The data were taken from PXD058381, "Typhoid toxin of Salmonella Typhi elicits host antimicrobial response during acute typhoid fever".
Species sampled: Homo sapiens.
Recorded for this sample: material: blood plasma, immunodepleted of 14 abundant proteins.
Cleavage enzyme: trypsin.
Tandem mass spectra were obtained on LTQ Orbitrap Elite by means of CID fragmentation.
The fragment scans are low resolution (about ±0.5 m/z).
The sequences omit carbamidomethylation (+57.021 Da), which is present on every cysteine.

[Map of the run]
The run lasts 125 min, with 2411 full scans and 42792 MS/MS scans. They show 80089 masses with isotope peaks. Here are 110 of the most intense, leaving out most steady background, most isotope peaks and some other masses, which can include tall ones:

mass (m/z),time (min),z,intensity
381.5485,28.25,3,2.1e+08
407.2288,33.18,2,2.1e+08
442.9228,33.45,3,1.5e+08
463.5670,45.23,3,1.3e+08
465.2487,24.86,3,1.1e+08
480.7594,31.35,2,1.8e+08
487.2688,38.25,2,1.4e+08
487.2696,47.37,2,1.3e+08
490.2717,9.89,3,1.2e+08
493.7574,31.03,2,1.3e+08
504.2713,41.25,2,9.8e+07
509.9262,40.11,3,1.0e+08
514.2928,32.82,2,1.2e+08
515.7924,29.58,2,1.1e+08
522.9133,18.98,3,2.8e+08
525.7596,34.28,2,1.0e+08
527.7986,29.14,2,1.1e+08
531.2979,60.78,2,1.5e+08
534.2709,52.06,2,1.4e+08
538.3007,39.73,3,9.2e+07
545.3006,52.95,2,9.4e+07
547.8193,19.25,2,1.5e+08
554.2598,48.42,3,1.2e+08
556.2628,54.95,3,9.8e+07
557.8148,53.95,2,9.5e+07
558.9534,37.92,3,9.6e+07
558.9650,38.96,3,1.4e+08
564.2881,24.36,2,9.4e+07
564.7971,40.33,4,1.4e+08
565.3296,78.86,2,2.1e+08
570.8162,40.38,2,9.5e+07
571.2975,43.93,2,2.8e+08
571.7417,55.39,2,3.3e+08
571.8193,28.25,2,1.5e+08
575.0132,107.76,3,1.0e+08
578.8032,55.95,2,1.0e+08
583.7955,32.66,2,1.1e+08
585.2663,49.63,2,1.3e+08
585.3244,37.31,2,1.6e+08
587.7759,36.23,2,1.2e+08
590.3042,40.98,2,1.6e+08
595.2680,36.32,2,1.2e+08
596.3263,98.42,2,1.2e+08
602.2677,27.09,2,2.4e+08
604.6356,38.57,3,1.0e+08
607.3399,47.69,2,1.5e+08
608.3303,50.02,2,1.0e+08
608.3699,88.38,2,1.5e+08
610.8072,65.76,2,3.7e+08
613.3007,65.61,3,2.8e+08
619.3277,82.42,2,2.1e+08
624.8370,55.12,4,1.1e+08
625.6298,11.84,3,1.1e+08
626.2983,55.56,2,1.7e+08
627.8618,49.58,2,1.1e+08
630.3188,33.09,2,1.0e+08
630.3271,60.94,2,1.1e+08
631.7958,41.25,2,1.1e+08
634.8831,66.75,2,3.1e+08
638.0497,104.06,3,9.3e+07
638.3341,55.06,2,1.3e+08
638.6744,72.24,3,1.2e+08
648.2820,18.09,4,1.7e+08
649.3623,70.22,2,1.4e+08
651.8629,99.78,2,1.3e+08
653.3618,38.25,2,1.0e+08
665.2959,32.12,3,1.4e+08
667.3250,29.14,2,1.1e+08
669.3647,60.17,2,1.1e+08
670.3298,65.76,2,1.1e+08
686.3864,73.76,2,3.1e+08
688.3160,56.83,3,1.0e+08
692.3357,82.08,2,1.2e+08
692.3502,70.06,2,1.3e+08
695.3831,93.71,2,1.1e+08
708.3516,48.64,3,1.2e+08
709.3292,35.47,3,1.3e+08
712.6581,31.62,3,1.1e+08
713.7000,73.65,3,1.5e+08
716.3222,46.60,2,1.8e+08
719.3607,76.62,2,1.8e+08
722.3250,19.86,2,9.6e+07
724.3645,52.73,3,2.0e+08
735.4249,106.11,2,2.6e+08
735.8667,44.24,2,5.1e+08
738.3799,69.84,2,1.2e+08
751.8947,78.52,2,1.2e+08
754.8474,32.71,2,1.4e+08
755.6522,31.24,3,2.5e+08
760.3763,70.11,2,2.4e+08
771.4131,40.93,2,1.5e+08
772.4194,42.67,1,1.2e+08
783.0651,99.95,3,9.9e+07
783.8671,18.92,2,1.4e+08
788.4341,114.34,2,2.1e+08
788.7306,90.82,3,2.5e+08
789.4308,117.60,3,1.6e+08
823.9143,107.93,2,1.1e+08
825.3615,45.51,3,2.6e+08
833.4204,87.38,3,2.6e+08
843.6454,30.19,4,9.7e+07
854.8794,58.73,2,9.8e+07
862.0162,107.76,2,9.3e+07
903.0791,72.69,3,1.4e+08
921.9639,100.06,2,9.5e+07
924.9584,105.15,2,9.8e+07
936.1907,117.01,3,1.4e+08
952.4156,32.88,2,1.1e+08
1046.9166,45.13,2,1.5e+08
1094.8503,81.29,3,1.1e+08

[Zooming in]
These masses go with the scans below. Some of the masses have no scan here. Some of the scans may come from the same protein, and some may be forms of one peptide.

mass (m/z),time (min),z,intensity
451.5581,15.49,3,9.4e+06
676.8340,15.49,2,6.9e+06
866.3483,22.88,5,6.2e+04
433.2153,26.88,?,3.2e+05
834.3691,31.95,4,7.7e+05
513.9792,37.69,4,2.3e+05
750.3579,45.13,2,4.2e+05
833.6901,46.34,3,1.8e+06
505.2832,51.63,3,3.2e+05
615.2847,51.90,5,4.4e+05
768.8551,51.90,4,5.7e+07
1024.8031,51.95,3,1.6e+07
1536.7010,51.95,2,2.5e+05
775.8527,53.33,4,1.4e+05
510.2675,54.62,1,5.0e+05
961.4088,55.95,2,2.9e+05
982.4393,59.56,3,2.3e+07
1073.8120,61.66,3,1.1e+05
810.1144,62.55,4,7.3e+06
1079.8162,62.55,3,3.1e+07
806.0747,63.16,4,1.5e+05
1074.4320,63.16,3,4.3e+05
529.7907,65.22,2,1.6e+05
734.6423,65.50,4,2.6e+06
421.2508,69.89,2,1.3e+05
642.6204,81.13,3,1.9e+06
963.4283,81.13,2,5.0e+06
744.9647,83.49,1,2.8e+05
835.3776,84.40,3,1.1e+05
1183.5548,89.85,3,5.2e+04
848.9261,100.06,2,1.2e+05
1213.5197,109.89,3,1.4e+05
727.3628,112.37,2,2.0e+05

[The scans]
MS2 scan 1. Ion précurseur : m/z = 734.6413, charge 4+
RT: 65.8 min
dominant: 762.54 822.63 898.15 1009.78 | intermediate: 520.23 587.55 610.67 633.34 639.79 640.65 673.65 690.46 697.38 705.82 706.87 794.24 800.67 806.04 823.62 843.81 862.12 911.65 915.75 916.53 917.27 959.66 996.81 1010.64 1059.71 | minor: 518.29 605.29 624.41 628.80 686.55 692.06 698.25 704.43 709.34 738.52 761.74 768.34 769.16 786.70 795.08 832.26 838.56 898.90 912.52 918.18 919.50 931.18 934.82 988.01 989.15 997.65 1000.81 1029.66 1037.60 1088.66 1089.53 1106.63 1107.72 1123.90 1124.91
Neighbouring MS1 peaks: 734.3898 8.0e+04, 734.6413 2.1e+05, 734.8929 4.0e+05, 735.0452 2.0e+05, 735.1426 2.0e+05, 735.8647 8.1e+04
Putative peptide: DKYILQGVTSWGLGCARPNKPGVYVR via the M+1 peak (tentative); alternatively DKYILQGVTSWGLGCARPN(deam)KPGVYVR (doubtful); alternatively DKYILQ(deam)GVTSWGLGCARPNKPGVYVR (doubtful)
Protein: Plasminogen (PLG, P00747)
Peak assignments, taking the likeliest candidate:
- y4-H2O, 518.29
- b4, 520.23
- b5, 633.34
- y17+++, 639.79
- y6, 690.46
- y21+++, 768.34
- y14++, 794.24
- y22+++, 806.04
- y15++, 822.63
- y24+++, 898.15
- y16++, 915.75
- y18++, 1009.78
- y9, 1029.66

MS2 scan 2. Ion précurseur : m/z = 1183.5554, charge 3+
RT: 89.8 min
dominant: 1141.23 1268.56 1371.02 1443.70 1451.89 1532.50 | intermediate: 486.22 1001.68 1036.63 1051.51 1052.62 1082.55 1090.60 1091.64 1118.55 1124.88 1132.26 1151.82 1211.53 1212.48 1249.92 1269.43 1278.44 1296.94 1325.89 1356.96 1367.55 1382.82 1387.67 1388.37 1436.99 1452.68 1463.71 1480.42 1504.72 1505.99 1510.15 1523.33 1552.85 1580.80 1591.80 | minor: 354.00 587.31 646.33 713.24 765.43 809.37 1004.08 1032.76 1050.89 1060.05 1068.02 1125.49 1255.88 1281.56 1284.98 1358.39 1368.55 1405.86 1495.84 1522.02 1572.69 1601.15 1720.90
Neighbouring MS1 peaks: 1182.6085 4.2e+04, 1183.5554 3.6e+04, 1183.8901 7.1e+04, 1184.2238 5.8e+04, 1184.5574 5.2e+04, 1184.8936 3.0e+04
Putative peptide: no reliable match

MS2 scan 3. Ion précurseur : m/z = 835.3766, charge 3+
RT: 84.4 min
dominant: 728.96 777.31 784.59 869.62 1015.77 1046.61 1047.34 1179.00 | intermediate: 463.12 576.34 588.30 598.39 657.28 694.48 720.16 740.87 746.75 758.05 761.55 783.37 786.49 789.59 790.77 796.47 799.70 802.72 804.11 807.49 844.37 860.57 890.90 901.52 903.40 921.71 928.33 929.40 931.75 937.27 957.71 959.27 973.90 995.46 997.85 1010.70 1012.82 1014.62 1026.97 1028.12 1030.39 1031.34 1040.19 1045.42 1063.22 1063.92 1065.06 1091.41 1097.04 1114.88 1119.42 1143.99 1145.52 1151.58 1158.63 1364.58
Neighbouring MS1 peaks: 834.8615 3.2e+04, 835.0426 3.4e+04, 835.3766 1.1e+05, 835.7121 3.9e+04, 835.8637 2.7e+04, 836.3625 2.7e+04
Putative peptide: unknown

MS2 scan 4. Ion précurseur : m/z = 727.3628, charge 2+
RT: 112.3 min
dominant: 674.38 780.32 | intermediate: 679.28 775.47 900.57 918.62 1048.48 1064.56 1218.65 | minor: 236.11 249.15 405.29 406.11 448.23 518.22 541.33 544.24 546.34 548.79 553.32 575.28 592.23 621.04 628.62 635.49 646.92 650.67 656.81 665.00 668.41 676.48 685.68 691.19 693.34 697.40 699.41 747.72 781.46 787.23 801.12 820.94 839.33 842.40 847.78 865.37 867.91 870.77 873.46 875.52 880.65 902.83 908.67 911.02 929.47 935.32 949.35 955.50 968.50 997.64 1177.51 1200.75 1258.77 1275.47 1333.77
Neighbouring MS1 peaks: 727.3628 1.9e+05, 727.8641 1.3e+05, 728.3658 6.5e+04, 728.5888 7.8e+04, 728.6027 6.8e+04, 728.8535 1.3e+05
Putative peptide: YILQGVTSWGLGC (confident)
Protein: Plasminogen (PLG, P00747) (or a close relative)
Peak assignments:
- y2, 236.11
- a2, 249.15
- y4, 406.11
- b4, 518.22
- b5, 575.28
- y5, 592.23
- b6, 674.38
- y6, 679.28
- b7, 775.47
- y7, 780.32
- y7 13C, 781.46
- b9, 1048.48
- y10, 1064.56
- y11, 1177.51
- b11, 1218.65

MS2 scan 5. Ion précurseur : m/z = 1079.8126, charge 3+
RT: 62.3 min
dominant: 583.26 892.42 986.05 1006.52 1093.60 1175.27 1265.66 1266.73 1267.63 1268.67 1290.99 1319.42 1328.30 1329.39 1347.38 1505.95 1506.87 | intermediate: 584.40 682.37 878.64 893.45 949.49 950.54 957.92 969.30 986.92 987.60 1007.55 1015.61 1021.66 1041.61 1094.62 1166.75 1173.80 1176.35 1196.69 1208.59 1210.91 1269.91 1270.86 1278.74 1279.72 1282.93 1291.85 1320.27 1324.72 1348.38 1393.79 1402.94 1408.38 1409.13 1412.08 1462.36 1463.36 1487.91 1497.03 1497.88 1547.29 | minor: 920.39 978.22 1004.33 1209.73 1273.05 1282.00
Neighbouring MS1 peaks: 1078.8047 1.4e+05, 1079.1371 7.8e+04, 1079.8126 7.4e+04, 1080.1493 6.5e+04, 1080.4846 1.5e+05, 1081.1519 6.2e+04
Putative peptide: VQSTELCAGHLAGGTDSCQGDSGGPLVCFEK (confident)
Protein: Plasminogen (PLG, P00747)
Peak assignments:
- y4, 583.26
- y4 13C, 584.40
- y5, 682.37
- y16++, 878.64
- y7, 892.42
- y7 13C, 893.45
- y8, 949.49
- y8 13C, 950.54
- y19++, 986.05
- y9, 1006.52
- y9 13C, 1007.55
- b20++, 1015.61
- y20++, 1021.66
- y10, 1093.60
- y10 13C, 1094.62
- b24++, 1173.80
- y23++, 1175.27
- b11, 1196.69
- y11, 1208.59
- y11 13C, 1209.73
- y12, 1265.66
- y12 13C, 1266.73
- b12, 1267.63
- b12 13C, 1268.67
- b26++, 1278.74
- y25++, 1290.99
- b13, 1324.72
- b27++, 1328.30
- y26++, 1347.38
- y13, 1393.79
- b28++, 1408.38
- y27++, 1412.08
- y28++, 1462.36
- y29++, 1505.95

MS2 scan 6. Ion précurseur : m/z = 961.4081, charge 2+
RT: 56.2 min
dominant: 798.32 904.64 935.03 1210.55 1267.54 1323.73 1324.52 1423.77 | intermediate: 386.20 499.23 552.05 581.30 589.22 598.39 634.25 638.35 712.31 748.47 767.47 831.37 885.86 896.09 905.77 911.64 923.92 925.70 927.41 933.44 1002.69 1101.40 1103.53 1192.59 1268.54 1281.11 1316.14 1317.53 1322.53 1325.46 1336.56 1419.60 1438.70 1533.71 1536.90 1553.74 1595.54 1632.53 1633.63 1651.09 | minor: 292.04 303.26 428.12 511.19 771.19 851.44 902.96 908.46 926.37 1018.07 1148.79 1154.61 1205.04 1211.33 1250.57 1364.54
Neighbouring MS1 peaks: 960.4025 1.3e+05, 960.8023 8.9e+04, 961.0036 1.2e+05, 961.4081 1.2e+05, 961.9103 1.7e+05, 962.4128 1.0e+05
Putative peptide: no peptide assigned

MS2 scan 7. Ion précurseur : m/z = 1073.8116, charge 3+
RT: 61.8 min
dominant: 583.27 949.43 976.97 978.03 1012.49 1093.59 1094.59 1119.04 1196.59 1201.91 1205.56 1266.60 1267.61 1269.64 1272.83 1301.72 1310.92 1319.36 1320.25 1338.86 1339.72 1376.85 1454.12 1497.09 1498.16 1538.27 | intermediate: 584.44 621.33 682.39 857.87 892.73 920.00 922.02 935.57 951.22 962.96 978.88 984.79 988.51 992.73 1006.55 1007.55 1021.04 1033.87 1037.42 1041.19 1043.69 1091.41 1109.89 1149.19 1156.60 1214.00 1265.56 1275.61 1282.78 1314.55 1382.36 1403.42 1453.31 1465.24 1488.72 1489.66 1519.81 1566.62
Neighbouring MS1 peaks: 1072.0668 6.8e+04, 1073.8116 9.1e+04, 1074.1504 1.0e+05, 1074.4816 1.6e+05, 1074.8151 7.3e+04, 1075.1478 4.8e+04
Putative peptide: VQSTELCAGHLAGGTD(-h2o)SCQGDSGGPLVCFEK (doubtful); alternatively VQSTELCAGHLAGGT(-h2o)DSCQGDSGGPLVCFEK (doubtful); alternatively VQSTELCAGHLAGGTDS(-h2o)CQGDSGGPLVCFEK (doubtful)
Same sequence; the site is what is uncertain.
Protein: Plasminogen (PLG, P00747), if the peptide is right
Peak assignments, taking the likeliest candidate:
- y4, 583.27
- y4 13C, 584.44
- y5, 682.39
- y26+++, 892.73
- y17++, 920.00
- y27+++, 935.57
- y8, 949.43
- y19++, 976.97
- y9-H2O, 988.51
- y9, 1006.55
- y20++, 1012.49
- y10, 1093.59
- y10 13C, 1094.59
- b11, 1196.59
- y24++, 1201.91
- y12, 1265.56
- b12, 1267.61
- b26++, 1269.64
- b27++, 1319.36
- y28++, 1453.31
- y29++, 1497.09

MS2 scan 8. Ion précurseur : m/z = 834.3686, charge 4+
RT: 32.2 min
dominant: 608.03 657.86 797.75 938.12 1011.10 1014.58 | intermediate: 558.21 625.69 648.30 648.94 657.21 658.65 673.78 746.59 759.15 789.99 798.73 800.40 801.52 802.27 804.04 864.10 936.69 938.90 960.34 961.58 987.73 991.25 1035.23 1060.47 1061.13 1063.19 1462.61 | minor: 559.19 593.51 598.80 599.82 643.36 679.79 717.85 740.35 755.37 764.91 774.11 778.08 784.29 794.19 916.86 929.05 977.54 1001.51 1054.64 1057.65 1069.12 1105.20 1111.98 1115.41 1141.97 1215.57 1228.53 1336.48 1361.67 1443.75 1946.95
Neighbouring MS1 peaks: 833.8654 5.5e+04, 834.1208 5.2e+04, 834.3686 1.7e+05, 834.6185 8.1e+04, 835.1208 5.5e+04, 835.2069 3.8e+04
Putative peptide: KAESRQPSENSVTDSNSDSEDESGM(ox)NFLEK via the M+1 peak (leaning)
Protein: Cell division cycle-associated protein 7 (CDCA7, Q9BWT1), if the peptide is right
Peak assignments:
- y10++, 593.51
- b11++, 608.03
- b12++, 657.21
- y13++, 759.15
- y6 or b7, 797.75
- y14++, 802.27
- y17++, 960.34
- b19-H2O++, 1001.51
- y18++, 1011.10
- y19++, 1060.47
- b29+++ or y29-H2O+++, 1063.19
- y29+++, 1069.12

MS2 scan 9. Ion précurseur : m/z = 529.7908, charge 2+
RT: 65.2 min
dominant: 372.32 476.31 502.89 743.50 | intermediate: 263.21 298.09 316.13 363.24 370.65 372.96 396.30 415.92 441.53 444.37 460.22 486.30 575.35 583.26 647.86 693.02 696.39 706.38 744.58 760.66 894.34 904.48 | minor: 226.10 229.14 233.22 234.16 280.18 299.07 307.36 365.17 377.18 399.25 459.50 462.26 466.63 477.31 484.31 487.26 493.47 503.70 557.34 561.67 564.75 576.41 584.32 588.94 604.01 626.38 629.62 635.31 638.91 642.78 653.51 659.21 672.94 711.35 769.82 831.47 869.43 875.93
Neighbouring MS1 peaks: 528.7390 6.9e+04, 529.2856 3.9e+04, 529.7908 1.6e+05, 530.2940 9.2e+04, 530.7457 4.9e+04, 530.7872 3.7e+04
Putative peptide: (fo)-LSSPAVITDK (fairly confident)
Protein: Plasminogen (PLG, P00747)
Peak assignments:
- b2, 229.14
- b3-H2O, 298.09
- b3, 316.13
- y3, 363.24
- y7++, 372.32
- y8++, 415.92
- y4, 476.31
- y4 13C, 477.31
- b5, 484.31
- y5-H2O, 557.34
- y5, 575.35
- b6, 583.26
- b6 13C, 584.32
- b7, 696.39
- y7, 743.50
- y7 13C, 744.58

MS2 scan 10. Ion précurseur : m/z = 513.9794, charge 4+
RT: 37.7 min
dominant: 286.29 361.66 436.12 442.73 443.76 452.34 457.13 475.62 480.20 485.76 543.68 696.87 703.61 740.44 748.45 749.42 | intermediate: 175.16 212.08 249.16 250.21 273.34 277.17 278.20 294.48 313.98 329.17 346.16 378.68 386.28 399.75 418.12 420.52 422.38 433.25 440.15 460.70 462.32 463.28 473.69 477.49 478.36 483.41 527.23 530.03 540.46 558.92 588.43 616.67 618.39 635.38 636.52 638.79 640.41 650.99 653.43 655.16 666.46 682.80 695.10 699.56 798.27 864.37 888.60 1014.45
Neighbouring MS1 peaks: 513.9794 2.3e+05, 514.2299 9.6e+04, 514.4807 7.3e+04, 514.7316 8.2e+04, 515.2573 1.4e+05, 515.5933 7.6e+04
Putative peptide: no confident match

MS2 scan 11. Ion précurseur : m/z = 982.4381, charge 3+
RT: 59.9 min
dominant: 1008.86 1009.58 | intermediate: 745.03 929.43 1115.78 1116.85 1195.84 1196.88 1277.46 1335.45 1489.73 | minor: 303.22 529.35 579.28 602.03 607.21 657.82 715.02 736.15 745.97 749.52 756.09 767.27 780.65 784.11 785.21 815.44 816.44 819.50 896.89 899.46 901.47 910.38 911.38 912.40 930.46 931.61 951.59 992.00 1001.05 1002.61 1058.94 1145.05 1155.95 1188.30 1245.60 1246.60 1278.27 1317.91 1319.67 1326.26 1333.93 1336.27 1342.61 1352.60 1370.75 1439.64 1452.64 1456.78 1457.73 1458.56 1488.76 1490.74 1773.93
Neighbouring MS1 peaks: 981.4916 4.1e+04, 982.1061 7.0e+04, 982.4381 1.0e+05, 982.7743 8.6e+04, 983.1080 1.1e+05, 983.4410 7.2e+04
Putative peptide: LYDYCDVPQCAAPSFDCGKPQVEPK via the M+1 peak (tentative); alternatively LYDYCDVPQCAAPSFDCGKPQ(deam)VEPK (doubtful); alternatively LYDYCDVPQ(deam)CAAPSFDCGKPQVEPK (doubtful)
Protein: Plasminogen (PLG, P00747), if the peptide is right
Peak assignments, taking the likeliest candidate:
- y10++, 579.28
- y13++, 745.03
- y14++, 780.65
- b7-H2O, 911.38
- b7-H2O 13C, 912.40
- b7, 929.43
- b7 13C, 930.46
- y18++, 1008.86
- y20++ or b19-H2O++, 1115.78
- y21++, 1195.84
- y22++, 1277.46
- b12-NH3, 1439.64
- b12, 1456.78
- b12 13C, 1457.73
- y13, 1488.76
- y16-NH3, 1773.93

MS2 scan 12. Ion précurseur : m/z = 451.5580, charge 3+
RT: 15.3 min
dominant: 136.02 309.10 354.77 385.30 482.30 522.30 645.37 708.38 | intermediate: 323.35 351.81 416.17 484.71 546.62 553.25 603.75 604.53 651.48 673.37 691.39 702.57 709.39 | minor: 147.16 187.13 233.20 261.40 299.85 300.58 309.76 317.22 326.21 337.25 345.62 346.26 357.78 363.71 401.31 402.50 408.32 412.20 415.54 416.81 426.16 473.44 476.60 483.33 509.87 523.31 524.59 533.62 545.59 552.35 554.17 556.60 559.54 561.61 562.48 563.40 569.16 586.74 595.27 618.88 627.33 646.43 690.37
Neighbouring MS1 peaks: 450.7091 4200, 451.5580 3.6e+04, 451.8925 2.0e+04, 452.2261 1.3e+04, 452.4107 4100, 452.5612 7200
Putative peptide: RVEPYGENFNK (confident)
Protein: Apolipoprotein A-IV (APOA4, P06727)
Peak assignments:
- Imm-Y, 136.02
- y1, 147.16
- b5++, 323.35
- y5++, 326.21
- b6++, 351.81
- y6++, 354.77
- b3, 385.30
- y3, 408.32
- b7++, 416.17
- b4, 482.30
- b4 13C, 483.33
- y8++, 484.71
- y4, 522.30
- y4 13C, 523.31
- b9++, 546.62
- b10-NH3++ or b10-H2O++, 595.27
- b10++, 603.75
- b5-H2O, 627.33
- b5, 645.37
- b5 13C, 646.43
- y5, 651.48
- y6-NH3, 691.39
- y6, 708.38
- y6 13C, 709.39

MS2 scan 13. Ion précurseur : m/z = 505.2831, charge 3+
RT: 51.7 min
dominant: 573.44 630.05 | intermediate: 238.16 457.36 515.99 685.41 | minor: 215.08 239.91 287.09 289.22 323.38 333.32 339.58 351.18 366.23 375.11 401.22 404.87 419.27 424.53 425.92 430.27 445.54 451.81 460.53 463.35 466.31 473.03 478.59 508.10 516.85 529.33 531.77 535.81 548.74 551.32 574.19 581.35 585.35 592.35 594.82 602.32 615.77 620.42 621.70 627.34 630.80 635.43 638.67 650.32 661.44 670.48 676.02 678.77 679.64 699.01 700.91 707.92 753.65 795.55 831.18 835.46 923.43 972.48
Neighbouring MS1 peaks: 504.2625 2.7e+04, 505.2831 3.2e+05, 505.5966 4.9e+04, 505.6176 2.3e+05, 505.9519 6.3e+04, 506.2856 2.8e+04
Putative peptide: (fo)-VKIDQTVEELRR (leaning); alternatively VK(fo)IDQTVEELRR (doubtful)
Same sequence; the site is what is uncertain.
Protein: Apolipoprotein A-IV (APOA4, P06727)
Peak assignments, taking the likeliest candidate:
- b2-H2O, 238.16
- y7++, 451.81
- y11-H2O+++ or y11-NH3+++, 457.36
- b4-H2O, 466.31
- y8++, 515.99
- y4 or y9++, 573.44
- y10++, 630.05

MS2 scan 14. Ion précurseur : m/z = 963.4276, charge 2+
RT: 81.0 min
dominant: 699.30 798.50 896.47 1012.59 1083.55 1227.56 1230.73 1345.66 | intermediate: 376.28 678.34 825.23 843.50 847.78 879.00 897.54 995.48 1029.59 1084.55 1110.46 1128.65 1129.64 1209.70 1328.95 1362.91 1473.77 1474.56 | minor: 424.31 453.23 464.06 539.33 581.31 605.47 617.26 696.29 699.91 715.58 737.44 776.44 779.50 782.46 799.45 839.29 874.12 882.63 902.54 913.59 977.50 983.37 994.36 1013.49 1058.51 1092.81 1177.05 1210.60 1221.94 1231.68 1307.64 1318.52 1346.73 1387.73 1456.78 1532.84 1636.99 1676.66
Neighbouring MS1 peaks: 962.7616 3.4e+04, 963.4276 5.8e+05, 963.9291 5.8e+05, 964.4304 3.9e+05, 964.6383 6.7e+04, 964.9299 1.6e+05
Putative peptide: TMGYQDFADVVCYTQK (confident)
Protein: Complement factor I (CFI, P05156)
Peak assignments:
- y3, 376.28
- b4, 453.23
- y4, 539.33
- b5, 581.31
- b6-H2O, 678.34
- b6, 696.29
- y5, 699.30
- y12++, 737.44
- y6, 798.50
- y6 13C, 799.45
- b7, 843.50
- y14++, 847.78
- b8-H2O, 896.47
- y7, 897.54
- y8-NH3, 995.48
- y8, 1012.59
- y8 13C, 1013.49
- b9, 1029.59
- y9, 1083.55
- y9 13C, 1084.55
- b10-H2O, 1110.46
- b10, 1128.65
- b10 13C, 1129.64
- b11-H2O, 1209.70
- b11, 1227.56
- y10, 1230.73
- y10 13C, 1231.68
- y11, 1345.66
- y11 13C, 1346.73
- b12, 1387.73
- y12-NH3, 1456.78
- y12, 1473.77
- b13-H2O, 1532.84

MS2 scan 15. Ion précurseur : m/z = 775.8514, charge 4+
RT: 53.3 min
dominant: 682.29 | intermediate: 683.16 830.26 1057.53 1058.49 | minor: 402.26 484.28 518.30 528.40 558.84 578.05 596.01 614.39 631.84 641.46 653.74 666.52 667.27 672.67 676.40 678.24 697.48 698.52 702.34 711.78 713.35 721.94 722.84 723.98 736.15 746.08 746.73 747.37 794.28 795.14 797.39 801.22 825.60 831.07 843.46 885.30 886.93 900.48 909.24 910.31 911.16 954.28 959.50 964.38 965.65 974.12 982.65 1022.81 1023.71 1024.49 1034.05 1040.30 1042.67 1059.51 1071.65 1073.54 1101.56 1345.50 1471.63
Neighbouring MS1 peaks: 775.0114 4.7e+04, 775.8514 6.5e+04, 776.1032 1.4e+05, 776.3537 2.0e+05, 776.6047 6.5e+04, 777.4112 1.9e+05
Putative peptide: KLYDYCDVPQCAAPS(fo)FDCGKPQVEPK (doubtful)
Protein: Plasminogen (PLG, P00747), if the peptide is right
Peak assignments:
- y18+++, 682.29
- b11++, 721.94
- y14++, 794.28
- y7, 825.60
- y15++, 830.26
- y18++, 1022.81
- y9, 1042.67
- b8, 1057.53
- b8 13C, 1058.49

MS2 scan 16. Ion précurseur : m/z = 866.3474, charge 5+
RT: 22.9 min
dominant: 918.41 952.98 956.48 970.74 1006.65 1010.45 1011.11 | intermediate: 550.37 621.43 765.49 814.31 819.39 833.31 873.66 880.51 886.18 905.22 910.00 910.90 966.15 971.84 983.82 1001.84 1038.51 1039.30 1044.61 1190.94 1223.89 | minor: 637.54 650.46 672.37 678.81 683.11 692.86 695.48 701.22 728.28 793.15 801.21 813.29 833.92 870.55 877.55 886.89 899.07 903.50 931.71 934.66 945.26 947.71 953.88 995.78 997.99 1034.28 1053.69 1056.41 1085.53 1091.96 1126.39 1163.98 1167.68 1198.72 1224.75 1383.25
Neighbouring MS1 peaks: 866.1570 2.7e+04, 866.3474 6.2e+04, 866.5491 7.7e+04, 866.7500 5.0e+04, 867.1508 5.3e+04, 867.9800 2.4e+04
Putative peptide: CECGPGGHVTCQEGAACGPHEECRLEDGVQACHATGCGR via the M+1 peak (tentative); alternatively CECGPGGHVTCQEGAACGPHEECRLEDGVQ(deam)ACHATGCGR (doubtful); alternatively CECGPGGHVTCQ(deam)EGAACGPHEECRLEDGVQACHATGCGR (doubtful); alternatively CECGPGGHVTCQEGAACGPHEECR(cit)LEDGVQACHATGCGR (doubtful)
Protein: IgGFc-binding protein (FCGBP, Q9Y6R7), if the peptide is right
Peak assignments, taking the likeliest candidate:
- y5, 550.37
- y6, 621.43
- y12++, 637.54
- b12++, 672.37
- b14++, 765.49
- b15++, 801.21
- y24+++, 910.00
- y8, 918.41
- b18++, 945.26
- y27+++, 995.78
- b21++, 1126.39
- b22++ or b32+++, 1190.94

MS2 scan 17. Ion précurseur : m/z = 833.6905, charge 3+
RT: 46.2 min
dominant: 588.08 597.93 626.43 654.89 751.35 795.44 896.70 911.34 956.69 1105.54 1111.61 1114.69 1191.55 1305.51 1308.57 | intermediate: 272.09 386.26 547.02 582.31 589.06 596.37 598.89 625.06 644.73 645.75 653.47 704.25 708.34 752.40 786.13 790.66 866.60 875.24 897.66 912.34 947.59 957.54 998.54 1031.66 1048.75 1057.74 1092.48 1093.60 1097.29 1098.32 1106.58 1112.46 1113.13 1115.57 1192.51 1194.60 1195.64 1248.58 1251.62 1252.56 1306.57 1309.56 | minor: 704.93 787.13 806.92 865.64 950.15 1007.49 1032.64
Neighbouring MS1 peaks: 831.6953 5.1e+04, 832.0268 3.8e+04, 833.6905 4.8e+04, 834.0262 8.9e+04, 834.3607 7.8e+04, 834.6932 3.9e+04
Putative peptide: NYCRNPDGDVGGPWCYTTNPR (confident)
Protein: Plasminogen (PLG, P00747)
Peak assignments:
- y2, 272.09
- y3, 386.26
- b9++, 547.02
- y5, 588.08
- y5 13C, 589.06
- b10++, 596.37
- y9++, 597.93
- b11++, 625.06
- y10++, 626.43
- b12++, 653.47
- y11++, 654.89
- y12++, 704.25
- b5, 708.34
- y6, 751.35
- y6 13C, 752.40
- y14++, 790.66
- b15++, 875.24
- y16++, 896.70
- y7, 911.34
- y7 13C, 912.34
- b16-H2O++, 947.59
- b16++, 956.69
- y18++, 1031.66
- b18++, 1057.74
- b9, 1092.48
- y8, 1097.29
- y8 13C, 1098.32
- b19-H2O++, 1105.54
- y19++, 1111.61
- b19++, 1114.69
- b10, 1191.55
- b10 13C, 1192.51
- y9, 1194.60
- y9 13C, 1195.64
- b11, 1248.58
- y10, 1251.62
- y10 13C, 1252.56
- b12, 1305.51
- b12 13C, 1306.57
- y11, 1308.57
- y11 13C, 1309.56

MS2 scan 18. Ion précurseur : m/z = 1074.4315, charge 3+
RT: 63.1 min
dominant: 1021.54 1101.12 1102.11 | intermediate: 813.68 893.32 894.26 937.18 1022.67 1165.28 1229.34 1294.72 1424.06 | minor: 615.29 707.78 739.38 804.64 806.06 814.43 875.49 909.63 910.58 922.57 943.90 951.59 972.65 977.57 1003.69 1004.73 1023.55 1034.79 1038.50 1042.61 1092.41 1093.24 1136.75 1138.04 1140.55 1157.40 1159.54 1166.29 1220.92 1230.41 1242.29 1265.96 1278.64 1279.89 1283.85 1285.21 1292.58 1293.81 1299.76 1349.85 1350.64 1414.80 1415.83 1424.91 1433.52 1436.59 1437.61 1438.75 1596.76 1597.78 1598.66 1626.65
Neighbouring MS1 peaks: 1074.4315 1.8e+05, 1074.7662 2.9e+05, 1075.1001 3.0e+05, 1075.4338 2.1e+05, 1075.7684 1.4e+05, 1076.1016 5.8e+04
Putative peptide: LYVPYEQGAPCASCPDNCDDGLCTNGCK (fairly confident)
Protein: Cysteine-rich secretory protein 3 (CRISP3, P54108)
Peak assignments:
- y6, 739.38
- y14++, 813.68
- b7-H2O, 875.49
- y15++ or b7, 893.32
- y8, 909.63
- y16++, 937.18
- y17++, 972.65
- b9, 1021.54
- b9 13C, 1022.67
- y19++, 1101.12
- y20++, 1136.75
- y21++, 1165.28
- y22++, 1229.34
- b22++, 1242.29
- b11, 1278.64
- y23++, 1293.81
- b12, 1349.85
- b13, 1436.59
- b13 13C, 1437.61
- b14, 1596.76
- b14 13C, 1597.78

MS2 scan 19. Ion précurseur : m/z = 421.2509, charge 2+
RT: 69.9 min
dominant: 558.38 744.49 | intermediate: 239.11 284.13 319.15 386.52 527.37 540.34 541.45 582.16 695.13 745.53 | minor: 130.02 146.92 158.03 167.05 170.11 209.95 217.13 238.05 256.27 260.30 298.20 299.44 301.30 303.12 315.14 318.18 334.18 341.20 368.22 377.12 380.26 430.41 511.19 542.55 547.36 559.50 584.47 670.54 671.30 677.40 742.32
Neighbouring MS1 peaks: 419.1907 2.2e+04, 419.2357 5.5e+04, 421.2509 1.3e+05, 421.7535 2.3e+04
Putative peptide: PWQVAIK (confident)
Protein: Complement factor I (CFI, P05156)
Peak assignments:
- y1-NH3, 130.02
- y1, 146.92
- y2, 260.30
- b2, 284.13
- y4, 430.41
- b4, 511.19
- y5-H2O, 540.34
- y5, 558.38
- y5 13C, 559.50
- b5, 582.16
- b6-H2O, 677.40
- b6, 695.13
- y6, 744.49

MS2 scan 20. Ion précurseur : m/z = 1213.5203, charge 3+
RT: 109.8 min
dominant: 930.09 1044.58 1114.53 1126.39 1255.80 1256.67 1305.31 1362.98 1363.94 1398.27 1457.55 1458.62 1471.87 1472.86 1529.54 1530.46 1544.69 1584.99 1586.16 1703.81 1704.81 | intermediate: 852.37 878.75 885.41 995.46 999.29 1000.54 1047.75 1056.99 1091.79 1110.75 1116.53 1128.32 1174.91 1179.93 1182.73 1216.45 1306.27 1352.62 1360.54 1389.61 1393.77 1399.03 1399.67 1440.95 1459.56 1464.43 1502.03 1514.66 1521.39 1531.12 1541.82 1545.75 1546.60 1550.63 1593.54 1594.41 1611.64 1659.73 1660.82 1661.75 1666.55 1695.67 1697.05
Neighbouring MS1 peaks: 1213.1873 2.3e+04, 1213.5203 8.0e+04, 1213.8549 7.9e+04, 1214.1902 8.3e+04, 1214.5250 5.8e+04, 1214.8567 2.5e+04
Putative peptide: TMGYQDFADVVCYTQKADSPMDDFFQCVNGK via the M+1 peak (leaning); alternatively TMGYQDFADVVCYTQ(deam)KADSPMDDFFQCVNGK (doubtful)
Either deamidation, or the instrument picked a heavier isotope.
Protein: Complement factor I (CFI, P05156)
Peak assignments, taking the likeliest candidate:
- y7, 852.37
- y16++, 930.09
- y18++, 1044.58
- b18++, 1047.75
- y9, 1114.53
- y19++, 1126.39
- b10, 1128.32
- y21++, 1255.80
- y22++, 1305.31
- y11, 1360.54
- y23++, 1362.98
- b24++, 1393.77
- y24++, 1398.27
- y12, 1457.55
- y12 13C, 1458.62
- y25++, 1471.87
- y26++, 1529.54
- b26++, 1531.12
- y13, 1544.69
- y13 13C, 1545.75
- b13, 1550.63
- y27++, 1593.54
- b27++, 1611.64
- y14, 1659.73

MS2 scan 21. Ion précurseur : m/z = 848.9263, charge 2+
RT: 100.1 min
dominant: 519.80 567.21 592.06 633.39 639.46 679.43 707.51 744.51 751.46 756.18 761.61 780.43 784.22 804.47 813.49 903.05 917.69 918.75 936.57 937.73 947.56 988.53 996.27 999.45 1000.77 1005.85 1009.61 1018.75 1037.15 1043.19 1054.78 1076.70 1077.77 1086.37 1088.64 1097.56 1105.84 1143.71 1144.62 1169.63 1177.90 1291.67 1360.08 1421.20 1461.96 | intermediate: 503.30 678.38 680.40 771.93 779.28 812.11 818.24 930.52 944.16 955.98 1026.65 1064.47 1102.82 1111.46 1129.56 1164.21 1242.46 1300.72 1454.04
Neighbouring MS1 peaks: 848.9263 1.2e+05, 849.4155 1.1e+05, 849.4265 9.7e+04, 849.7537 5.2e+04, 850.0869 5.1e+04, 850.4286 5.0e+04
Against scan 4, the neutral mass is about 243.13 Da heavier. Recurring here: that scan's y6, y7 and y11. Moved by the same mass: that scan's b4 to 761.61 (b6 here), b6 to 917.69 (b8 here), b7 to 1018.75 (b9 here), b11 to 1461.96 (b13 here).
Putative peptide: DKYILQGVTSWGLGC (confident)
Protein: Plasminogen (PLG, P00747) (or a close relative)
Peak assignments:
- b4-NH3, 503.30
- b5, 633.39
- y6, 679.43
- y6 13C, 680.40
- b6-NH3, 744.51
- b6, 761.61
- y7, 780.43
- b8, 917.69
- b8 13C, 918.75
- y9, 936.57
- y9 13C, 937.73
- b9, 1018.75
- b10, 1105.84
- y11, 1177.90
- y13, 1454.04
- b13, 1461.96

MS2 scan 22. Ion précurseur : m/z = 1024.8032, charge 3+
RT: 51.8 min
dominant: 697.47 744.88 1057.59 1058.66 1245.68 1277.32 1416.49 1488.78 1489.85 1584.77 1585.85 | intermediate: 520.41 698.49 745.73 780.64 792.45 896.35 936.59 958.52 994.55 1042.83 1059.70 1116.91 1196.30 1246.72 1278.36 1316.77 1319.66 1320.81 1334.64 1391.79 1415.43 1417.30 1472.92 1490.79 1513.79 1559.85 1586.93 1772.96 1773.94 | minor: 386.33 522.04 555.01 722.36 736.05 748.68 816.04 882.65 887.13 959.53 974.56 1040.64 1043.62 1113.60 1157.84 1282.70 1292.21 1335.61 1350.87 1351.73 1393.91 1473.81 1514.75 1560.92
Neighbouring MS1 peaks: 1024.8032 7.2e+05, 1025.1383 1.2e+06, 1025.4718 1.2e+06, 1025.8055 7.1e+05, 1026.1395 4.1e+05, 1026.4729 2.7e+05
Putative peptide: KLYDYCDVPQCAAPSFDCGKPQVEPK (confident)
Protein: Plasminogen (PLG, P00747)
Peak assignments:
- b4, 520.41
- y9++, 522.04
- y6, 697.47
- y6 13C, 698.49
- y13-H2O++, 736.05
- y13++, 744.88
- y14++, 780.64
- y15++, 816.04
- y8, 882.65
- y16-H2O++, 887.13
- y16++, 896.35
- b7 or b16++, 958.52
- b8, 1057.59
- b8 13C, 1058.66
- y22++, 1277.32
- b10, 1282.70
- b22-H2O++, 1292.21
- y23++, 1334.64
- b23++, 1350.87
- y12, 1391.79
- b24++, 1415.43
- y24++, 1416.49
- y25++, 1472.92
- y13, 1488.78
- y13 13C, 1489.85
- b12, 1513.79
- b12 13C, 1514.75
- y14, 1559.85
- y14 13C, 1560.92
- b13, 1584.77
- b13 13C, 1585.85

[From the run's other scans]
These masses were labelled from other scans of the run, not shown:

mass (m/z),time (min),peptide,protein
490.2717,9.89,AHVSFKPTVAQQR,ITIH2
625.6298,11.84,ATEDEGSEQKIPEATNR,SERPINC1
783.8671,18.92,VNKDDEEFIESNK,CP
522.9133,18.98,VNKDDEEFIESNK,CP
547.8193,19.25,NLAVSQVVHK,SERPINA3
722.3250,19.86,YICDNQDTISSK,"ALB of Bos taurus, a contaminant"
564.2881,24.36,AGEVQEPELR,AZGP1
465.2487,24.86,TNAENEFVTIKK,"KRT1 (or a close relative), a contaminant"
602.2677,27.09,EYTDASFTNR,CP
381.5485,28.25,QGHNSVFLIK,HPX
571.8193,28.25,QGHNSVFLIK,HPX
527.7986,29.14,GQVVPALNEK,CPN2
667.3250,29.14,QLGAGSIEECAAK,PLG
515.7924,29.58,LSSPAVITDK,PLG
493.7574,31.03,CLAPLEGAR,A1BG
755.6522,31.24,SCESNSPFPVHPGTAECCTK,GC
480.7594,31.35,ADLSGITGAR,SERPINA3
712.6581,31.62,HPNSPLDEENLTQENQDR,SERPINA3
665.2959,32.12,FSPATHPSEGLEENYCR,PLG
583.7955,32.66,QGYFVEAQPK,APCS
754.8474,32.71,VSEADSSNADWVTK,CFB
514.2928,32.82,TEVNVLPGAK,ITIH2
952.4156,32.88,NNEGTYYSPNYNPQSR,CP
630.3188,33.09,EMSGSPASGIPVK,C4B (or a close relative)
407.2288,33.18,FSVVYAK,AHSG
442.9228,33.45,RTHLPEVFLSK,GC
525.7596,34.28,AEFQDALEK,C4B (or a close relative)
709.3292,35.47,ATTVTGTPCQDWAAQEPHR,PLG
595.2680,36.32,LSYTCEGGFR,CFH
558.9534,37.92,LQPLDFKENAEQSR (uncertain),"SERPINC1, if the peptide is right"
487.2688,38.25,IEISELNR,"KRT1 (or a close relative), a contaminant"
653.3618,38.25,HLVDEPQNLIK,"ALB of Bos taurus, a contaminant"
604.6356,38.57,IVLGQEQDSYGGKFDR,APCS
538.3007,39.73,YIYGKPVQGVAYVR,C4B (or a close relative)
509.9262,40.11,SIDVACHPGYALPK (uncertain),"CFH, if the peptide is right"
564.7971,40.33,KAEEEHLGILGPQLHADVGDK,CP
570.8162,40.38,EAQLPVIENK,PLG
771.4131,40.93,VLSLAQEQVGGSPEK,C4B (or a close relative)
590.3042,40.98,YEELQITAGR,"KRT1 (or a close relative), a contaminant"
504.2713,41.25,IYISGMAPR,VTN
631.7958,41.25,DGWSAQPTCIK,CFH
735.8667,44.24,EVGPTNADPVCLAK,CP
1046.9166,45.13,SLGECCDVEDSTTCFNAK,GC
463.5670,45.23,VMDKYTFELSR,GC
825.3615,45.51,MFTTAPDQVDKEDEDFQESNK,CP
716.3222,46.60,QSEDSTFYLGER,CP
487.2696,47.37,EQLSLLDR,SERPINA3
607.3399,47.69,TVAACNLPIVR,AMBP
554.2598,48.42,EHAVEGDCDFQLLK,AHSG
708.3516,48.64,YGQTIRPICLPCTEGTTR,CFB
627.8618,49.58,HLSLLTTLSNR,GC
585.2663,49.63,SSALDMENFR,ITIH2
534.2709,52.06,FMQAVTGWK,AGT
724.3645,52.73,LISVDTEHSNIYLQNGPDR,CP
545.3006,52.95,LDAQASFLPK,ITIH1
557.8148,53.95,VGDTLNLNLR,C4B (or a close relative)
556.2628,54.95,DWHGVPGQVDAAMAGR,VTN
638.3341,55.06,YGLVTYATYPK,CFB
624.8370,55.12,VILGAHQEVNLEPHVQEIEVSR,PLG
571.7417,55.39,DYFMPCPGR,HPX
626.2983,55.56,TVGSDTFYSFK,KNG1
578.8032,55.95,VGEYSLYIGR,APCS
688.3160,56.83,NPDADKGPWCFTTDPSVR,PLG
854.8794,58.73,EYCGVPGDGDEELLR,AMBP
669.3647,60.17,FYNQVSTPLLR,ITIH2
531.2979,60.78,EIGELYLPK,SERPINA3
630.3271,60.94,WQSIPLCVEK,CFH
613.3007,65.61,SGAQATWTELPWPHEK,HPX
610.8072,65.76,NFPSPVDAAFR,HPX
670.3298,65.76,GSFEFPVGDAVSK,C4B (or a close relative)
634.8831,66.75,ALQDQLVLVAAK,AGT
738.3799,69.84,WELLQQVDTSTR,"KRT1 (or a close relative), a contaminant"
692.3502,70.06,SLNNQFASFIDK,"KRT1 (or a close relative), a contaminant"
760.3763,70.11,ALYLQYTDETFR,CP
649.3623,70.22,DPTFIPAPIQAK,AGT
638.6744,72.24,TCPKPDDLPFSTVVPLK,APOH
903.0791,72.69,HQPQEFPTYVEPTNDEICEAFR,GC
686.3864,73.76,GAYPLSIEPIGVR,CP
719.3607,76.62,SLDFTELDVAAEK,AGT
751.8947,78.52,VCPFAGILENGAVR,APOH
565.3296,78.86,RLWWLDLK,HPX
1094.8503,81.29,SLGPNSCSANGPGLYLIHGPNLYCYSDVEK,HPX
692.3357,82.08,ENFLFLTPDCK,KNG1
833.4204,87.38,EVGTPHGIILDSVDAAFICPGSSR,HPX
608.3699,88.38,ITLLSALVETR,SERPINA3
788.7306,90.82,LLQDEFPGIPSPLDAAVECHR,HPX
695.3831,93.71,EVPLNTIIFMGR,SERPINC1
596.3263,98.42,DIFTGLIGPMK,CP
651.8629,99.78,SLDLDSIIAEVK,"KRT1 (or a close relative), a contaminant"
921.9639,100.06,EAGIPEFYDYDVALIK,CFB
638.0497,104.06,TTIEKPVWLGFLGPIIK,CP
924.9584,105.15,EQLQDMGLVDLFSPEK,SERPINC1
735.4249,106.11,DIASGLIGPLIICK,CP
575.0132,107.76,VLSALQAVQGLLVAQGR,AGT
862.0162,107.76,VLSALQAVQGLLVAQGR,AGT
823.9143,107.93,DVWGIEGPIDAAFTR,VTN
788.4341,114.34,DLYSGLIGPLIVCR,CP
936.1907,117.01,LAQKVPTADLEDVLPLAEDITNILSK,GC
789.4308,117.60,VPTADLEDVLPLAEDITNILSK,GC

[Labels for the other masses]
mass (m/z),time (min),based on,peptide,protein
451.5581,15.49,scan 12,RVEPYGENFNK,APOA4
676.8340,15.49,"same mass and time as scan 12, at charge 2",RVEPYGENFNK,APOA4
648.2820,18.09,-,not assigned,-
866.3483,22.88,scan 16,CECGPGGHVTCQEGAACGPHEECRLEDGVQACHATGCGR via the M+1 peak (only a guess),"FCGBP, if the peptide is right"
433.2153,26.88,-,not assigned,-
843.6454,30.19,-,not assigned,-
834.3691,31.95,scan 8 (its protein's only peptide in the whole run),KAESRQPSENSVTDSNSDSEDESGM(ox)NFLEK via the M+1 peak (uncertain),"CDCA7, if the peptide is right (rests on one peptide)"
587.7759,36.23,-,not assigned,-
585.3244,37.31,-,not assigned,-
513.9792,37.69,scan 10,not assigned,-
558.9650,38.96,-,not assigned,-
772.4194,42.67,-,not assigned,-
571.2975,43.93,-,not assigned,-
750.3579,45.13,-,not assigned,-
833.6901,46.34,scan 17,NYCRNPDGDVGGPWCYTTNPR,PLG
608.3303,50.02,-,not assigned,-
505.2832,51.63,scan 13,(fo)-VKIDQTVEELRR (site uncertain),APOA4
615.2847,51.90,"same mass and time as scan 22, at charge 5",KLYDYCDVPQCAAPSFDCGKPQVEPK,PLG
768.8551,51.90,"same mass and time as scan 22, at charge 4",KLYDYCDVPQCAAPSFDCGKPQVEPK,PLG
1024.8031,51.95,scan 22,KLYDYCDVPQCAAPSFDCGKPQVEPK,PLG
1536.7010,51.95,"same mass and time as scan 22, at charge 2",KLYDYCDVPQCAAPSFDCGKPQVEPK,PLG
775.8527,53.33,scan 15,KLYDYCDVPQCAAPS(fo)FDCGKPQVEPK (only a guess),"PLG, if the peptide is right"
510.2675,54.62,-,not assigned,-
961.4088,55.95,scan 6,not assigned,-
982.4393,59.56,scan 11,LYDYCDVPQCAAPSFDCGKPQVEPK via the M+1 peak (only a guess),"PLG, if the peptide is right"
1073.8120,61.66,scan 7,VQSTELCAGHLAGGTD(-h2o)SCQGDSGGPLVCFEK (only a guess),"PLG, if the peptide is right"
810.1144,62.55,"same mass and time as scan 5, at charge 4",VQSTELCAGHLAGGTDSCQGDSGGPLVCFEK,PLG
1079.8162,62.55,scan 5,VQSTELCAGHLAGGTDSCQGDSGGPLVCFEK,PLG
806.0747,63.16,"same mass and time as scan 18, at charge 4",LYVPYEQGAPCASCPDNCDDGLCTNGCK,CRISP3
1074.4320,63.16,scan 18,LYVPYEQGAPCASCPDNCDDGLCTNGCK,CRISP3
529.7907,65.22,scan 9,(fo)-LSSPAVITDK,PLG
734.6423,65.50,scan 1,DKYILQGVTSWGLGCARPNKPGVYVR via the M+1 peak (modification uncertain),PLG
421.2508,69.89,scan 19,PWQVAIK,CFI
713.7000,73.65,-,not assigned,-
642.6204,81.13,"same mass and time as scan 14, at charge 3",TMGYQDFADVVCYTQK,CFI
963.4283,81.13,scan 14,TMGYQDFADVVCYTQK,CFI
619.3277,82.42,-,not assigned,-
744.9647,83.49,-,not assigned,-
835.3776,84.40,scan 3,not assigned,-
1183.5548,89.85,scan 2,not assigned,-
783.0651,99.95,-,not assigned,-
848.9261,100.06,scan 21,DKYILQGVTSWGLGC,PLG (or a close relative)
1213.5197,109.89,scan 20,TMGYQDFADVVCYTQKADSPMDDFFQCVNGK via the M+1 peak (uncertain),CFI
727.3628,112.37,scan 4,YILQGVTSWGLGC,PLG (or a close relative)

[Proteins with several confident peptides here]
- Scans 1, 4, 5, 9, 17, 21 and 22: 7 peptides of Plasminogen (PLG, P00747). These scans cover residues 529-575, 671-680 and 739-795 of its 810 residues. 2 of the peptides could also come from a close relative. Scans 7, 11 and 15 may belong here too.
- Scans 12 and 13: 2 peptides of Apolipoprotein A-IV (APOA4, P06727). These scans cover residues 210-221 and 306-316 of its 396 residues.
- Scans 14, 19 and 20: 3 peptides of Complement factor I (CFI, P05156). These scans cover residues 203-233 and 352-358 of its 583 residues.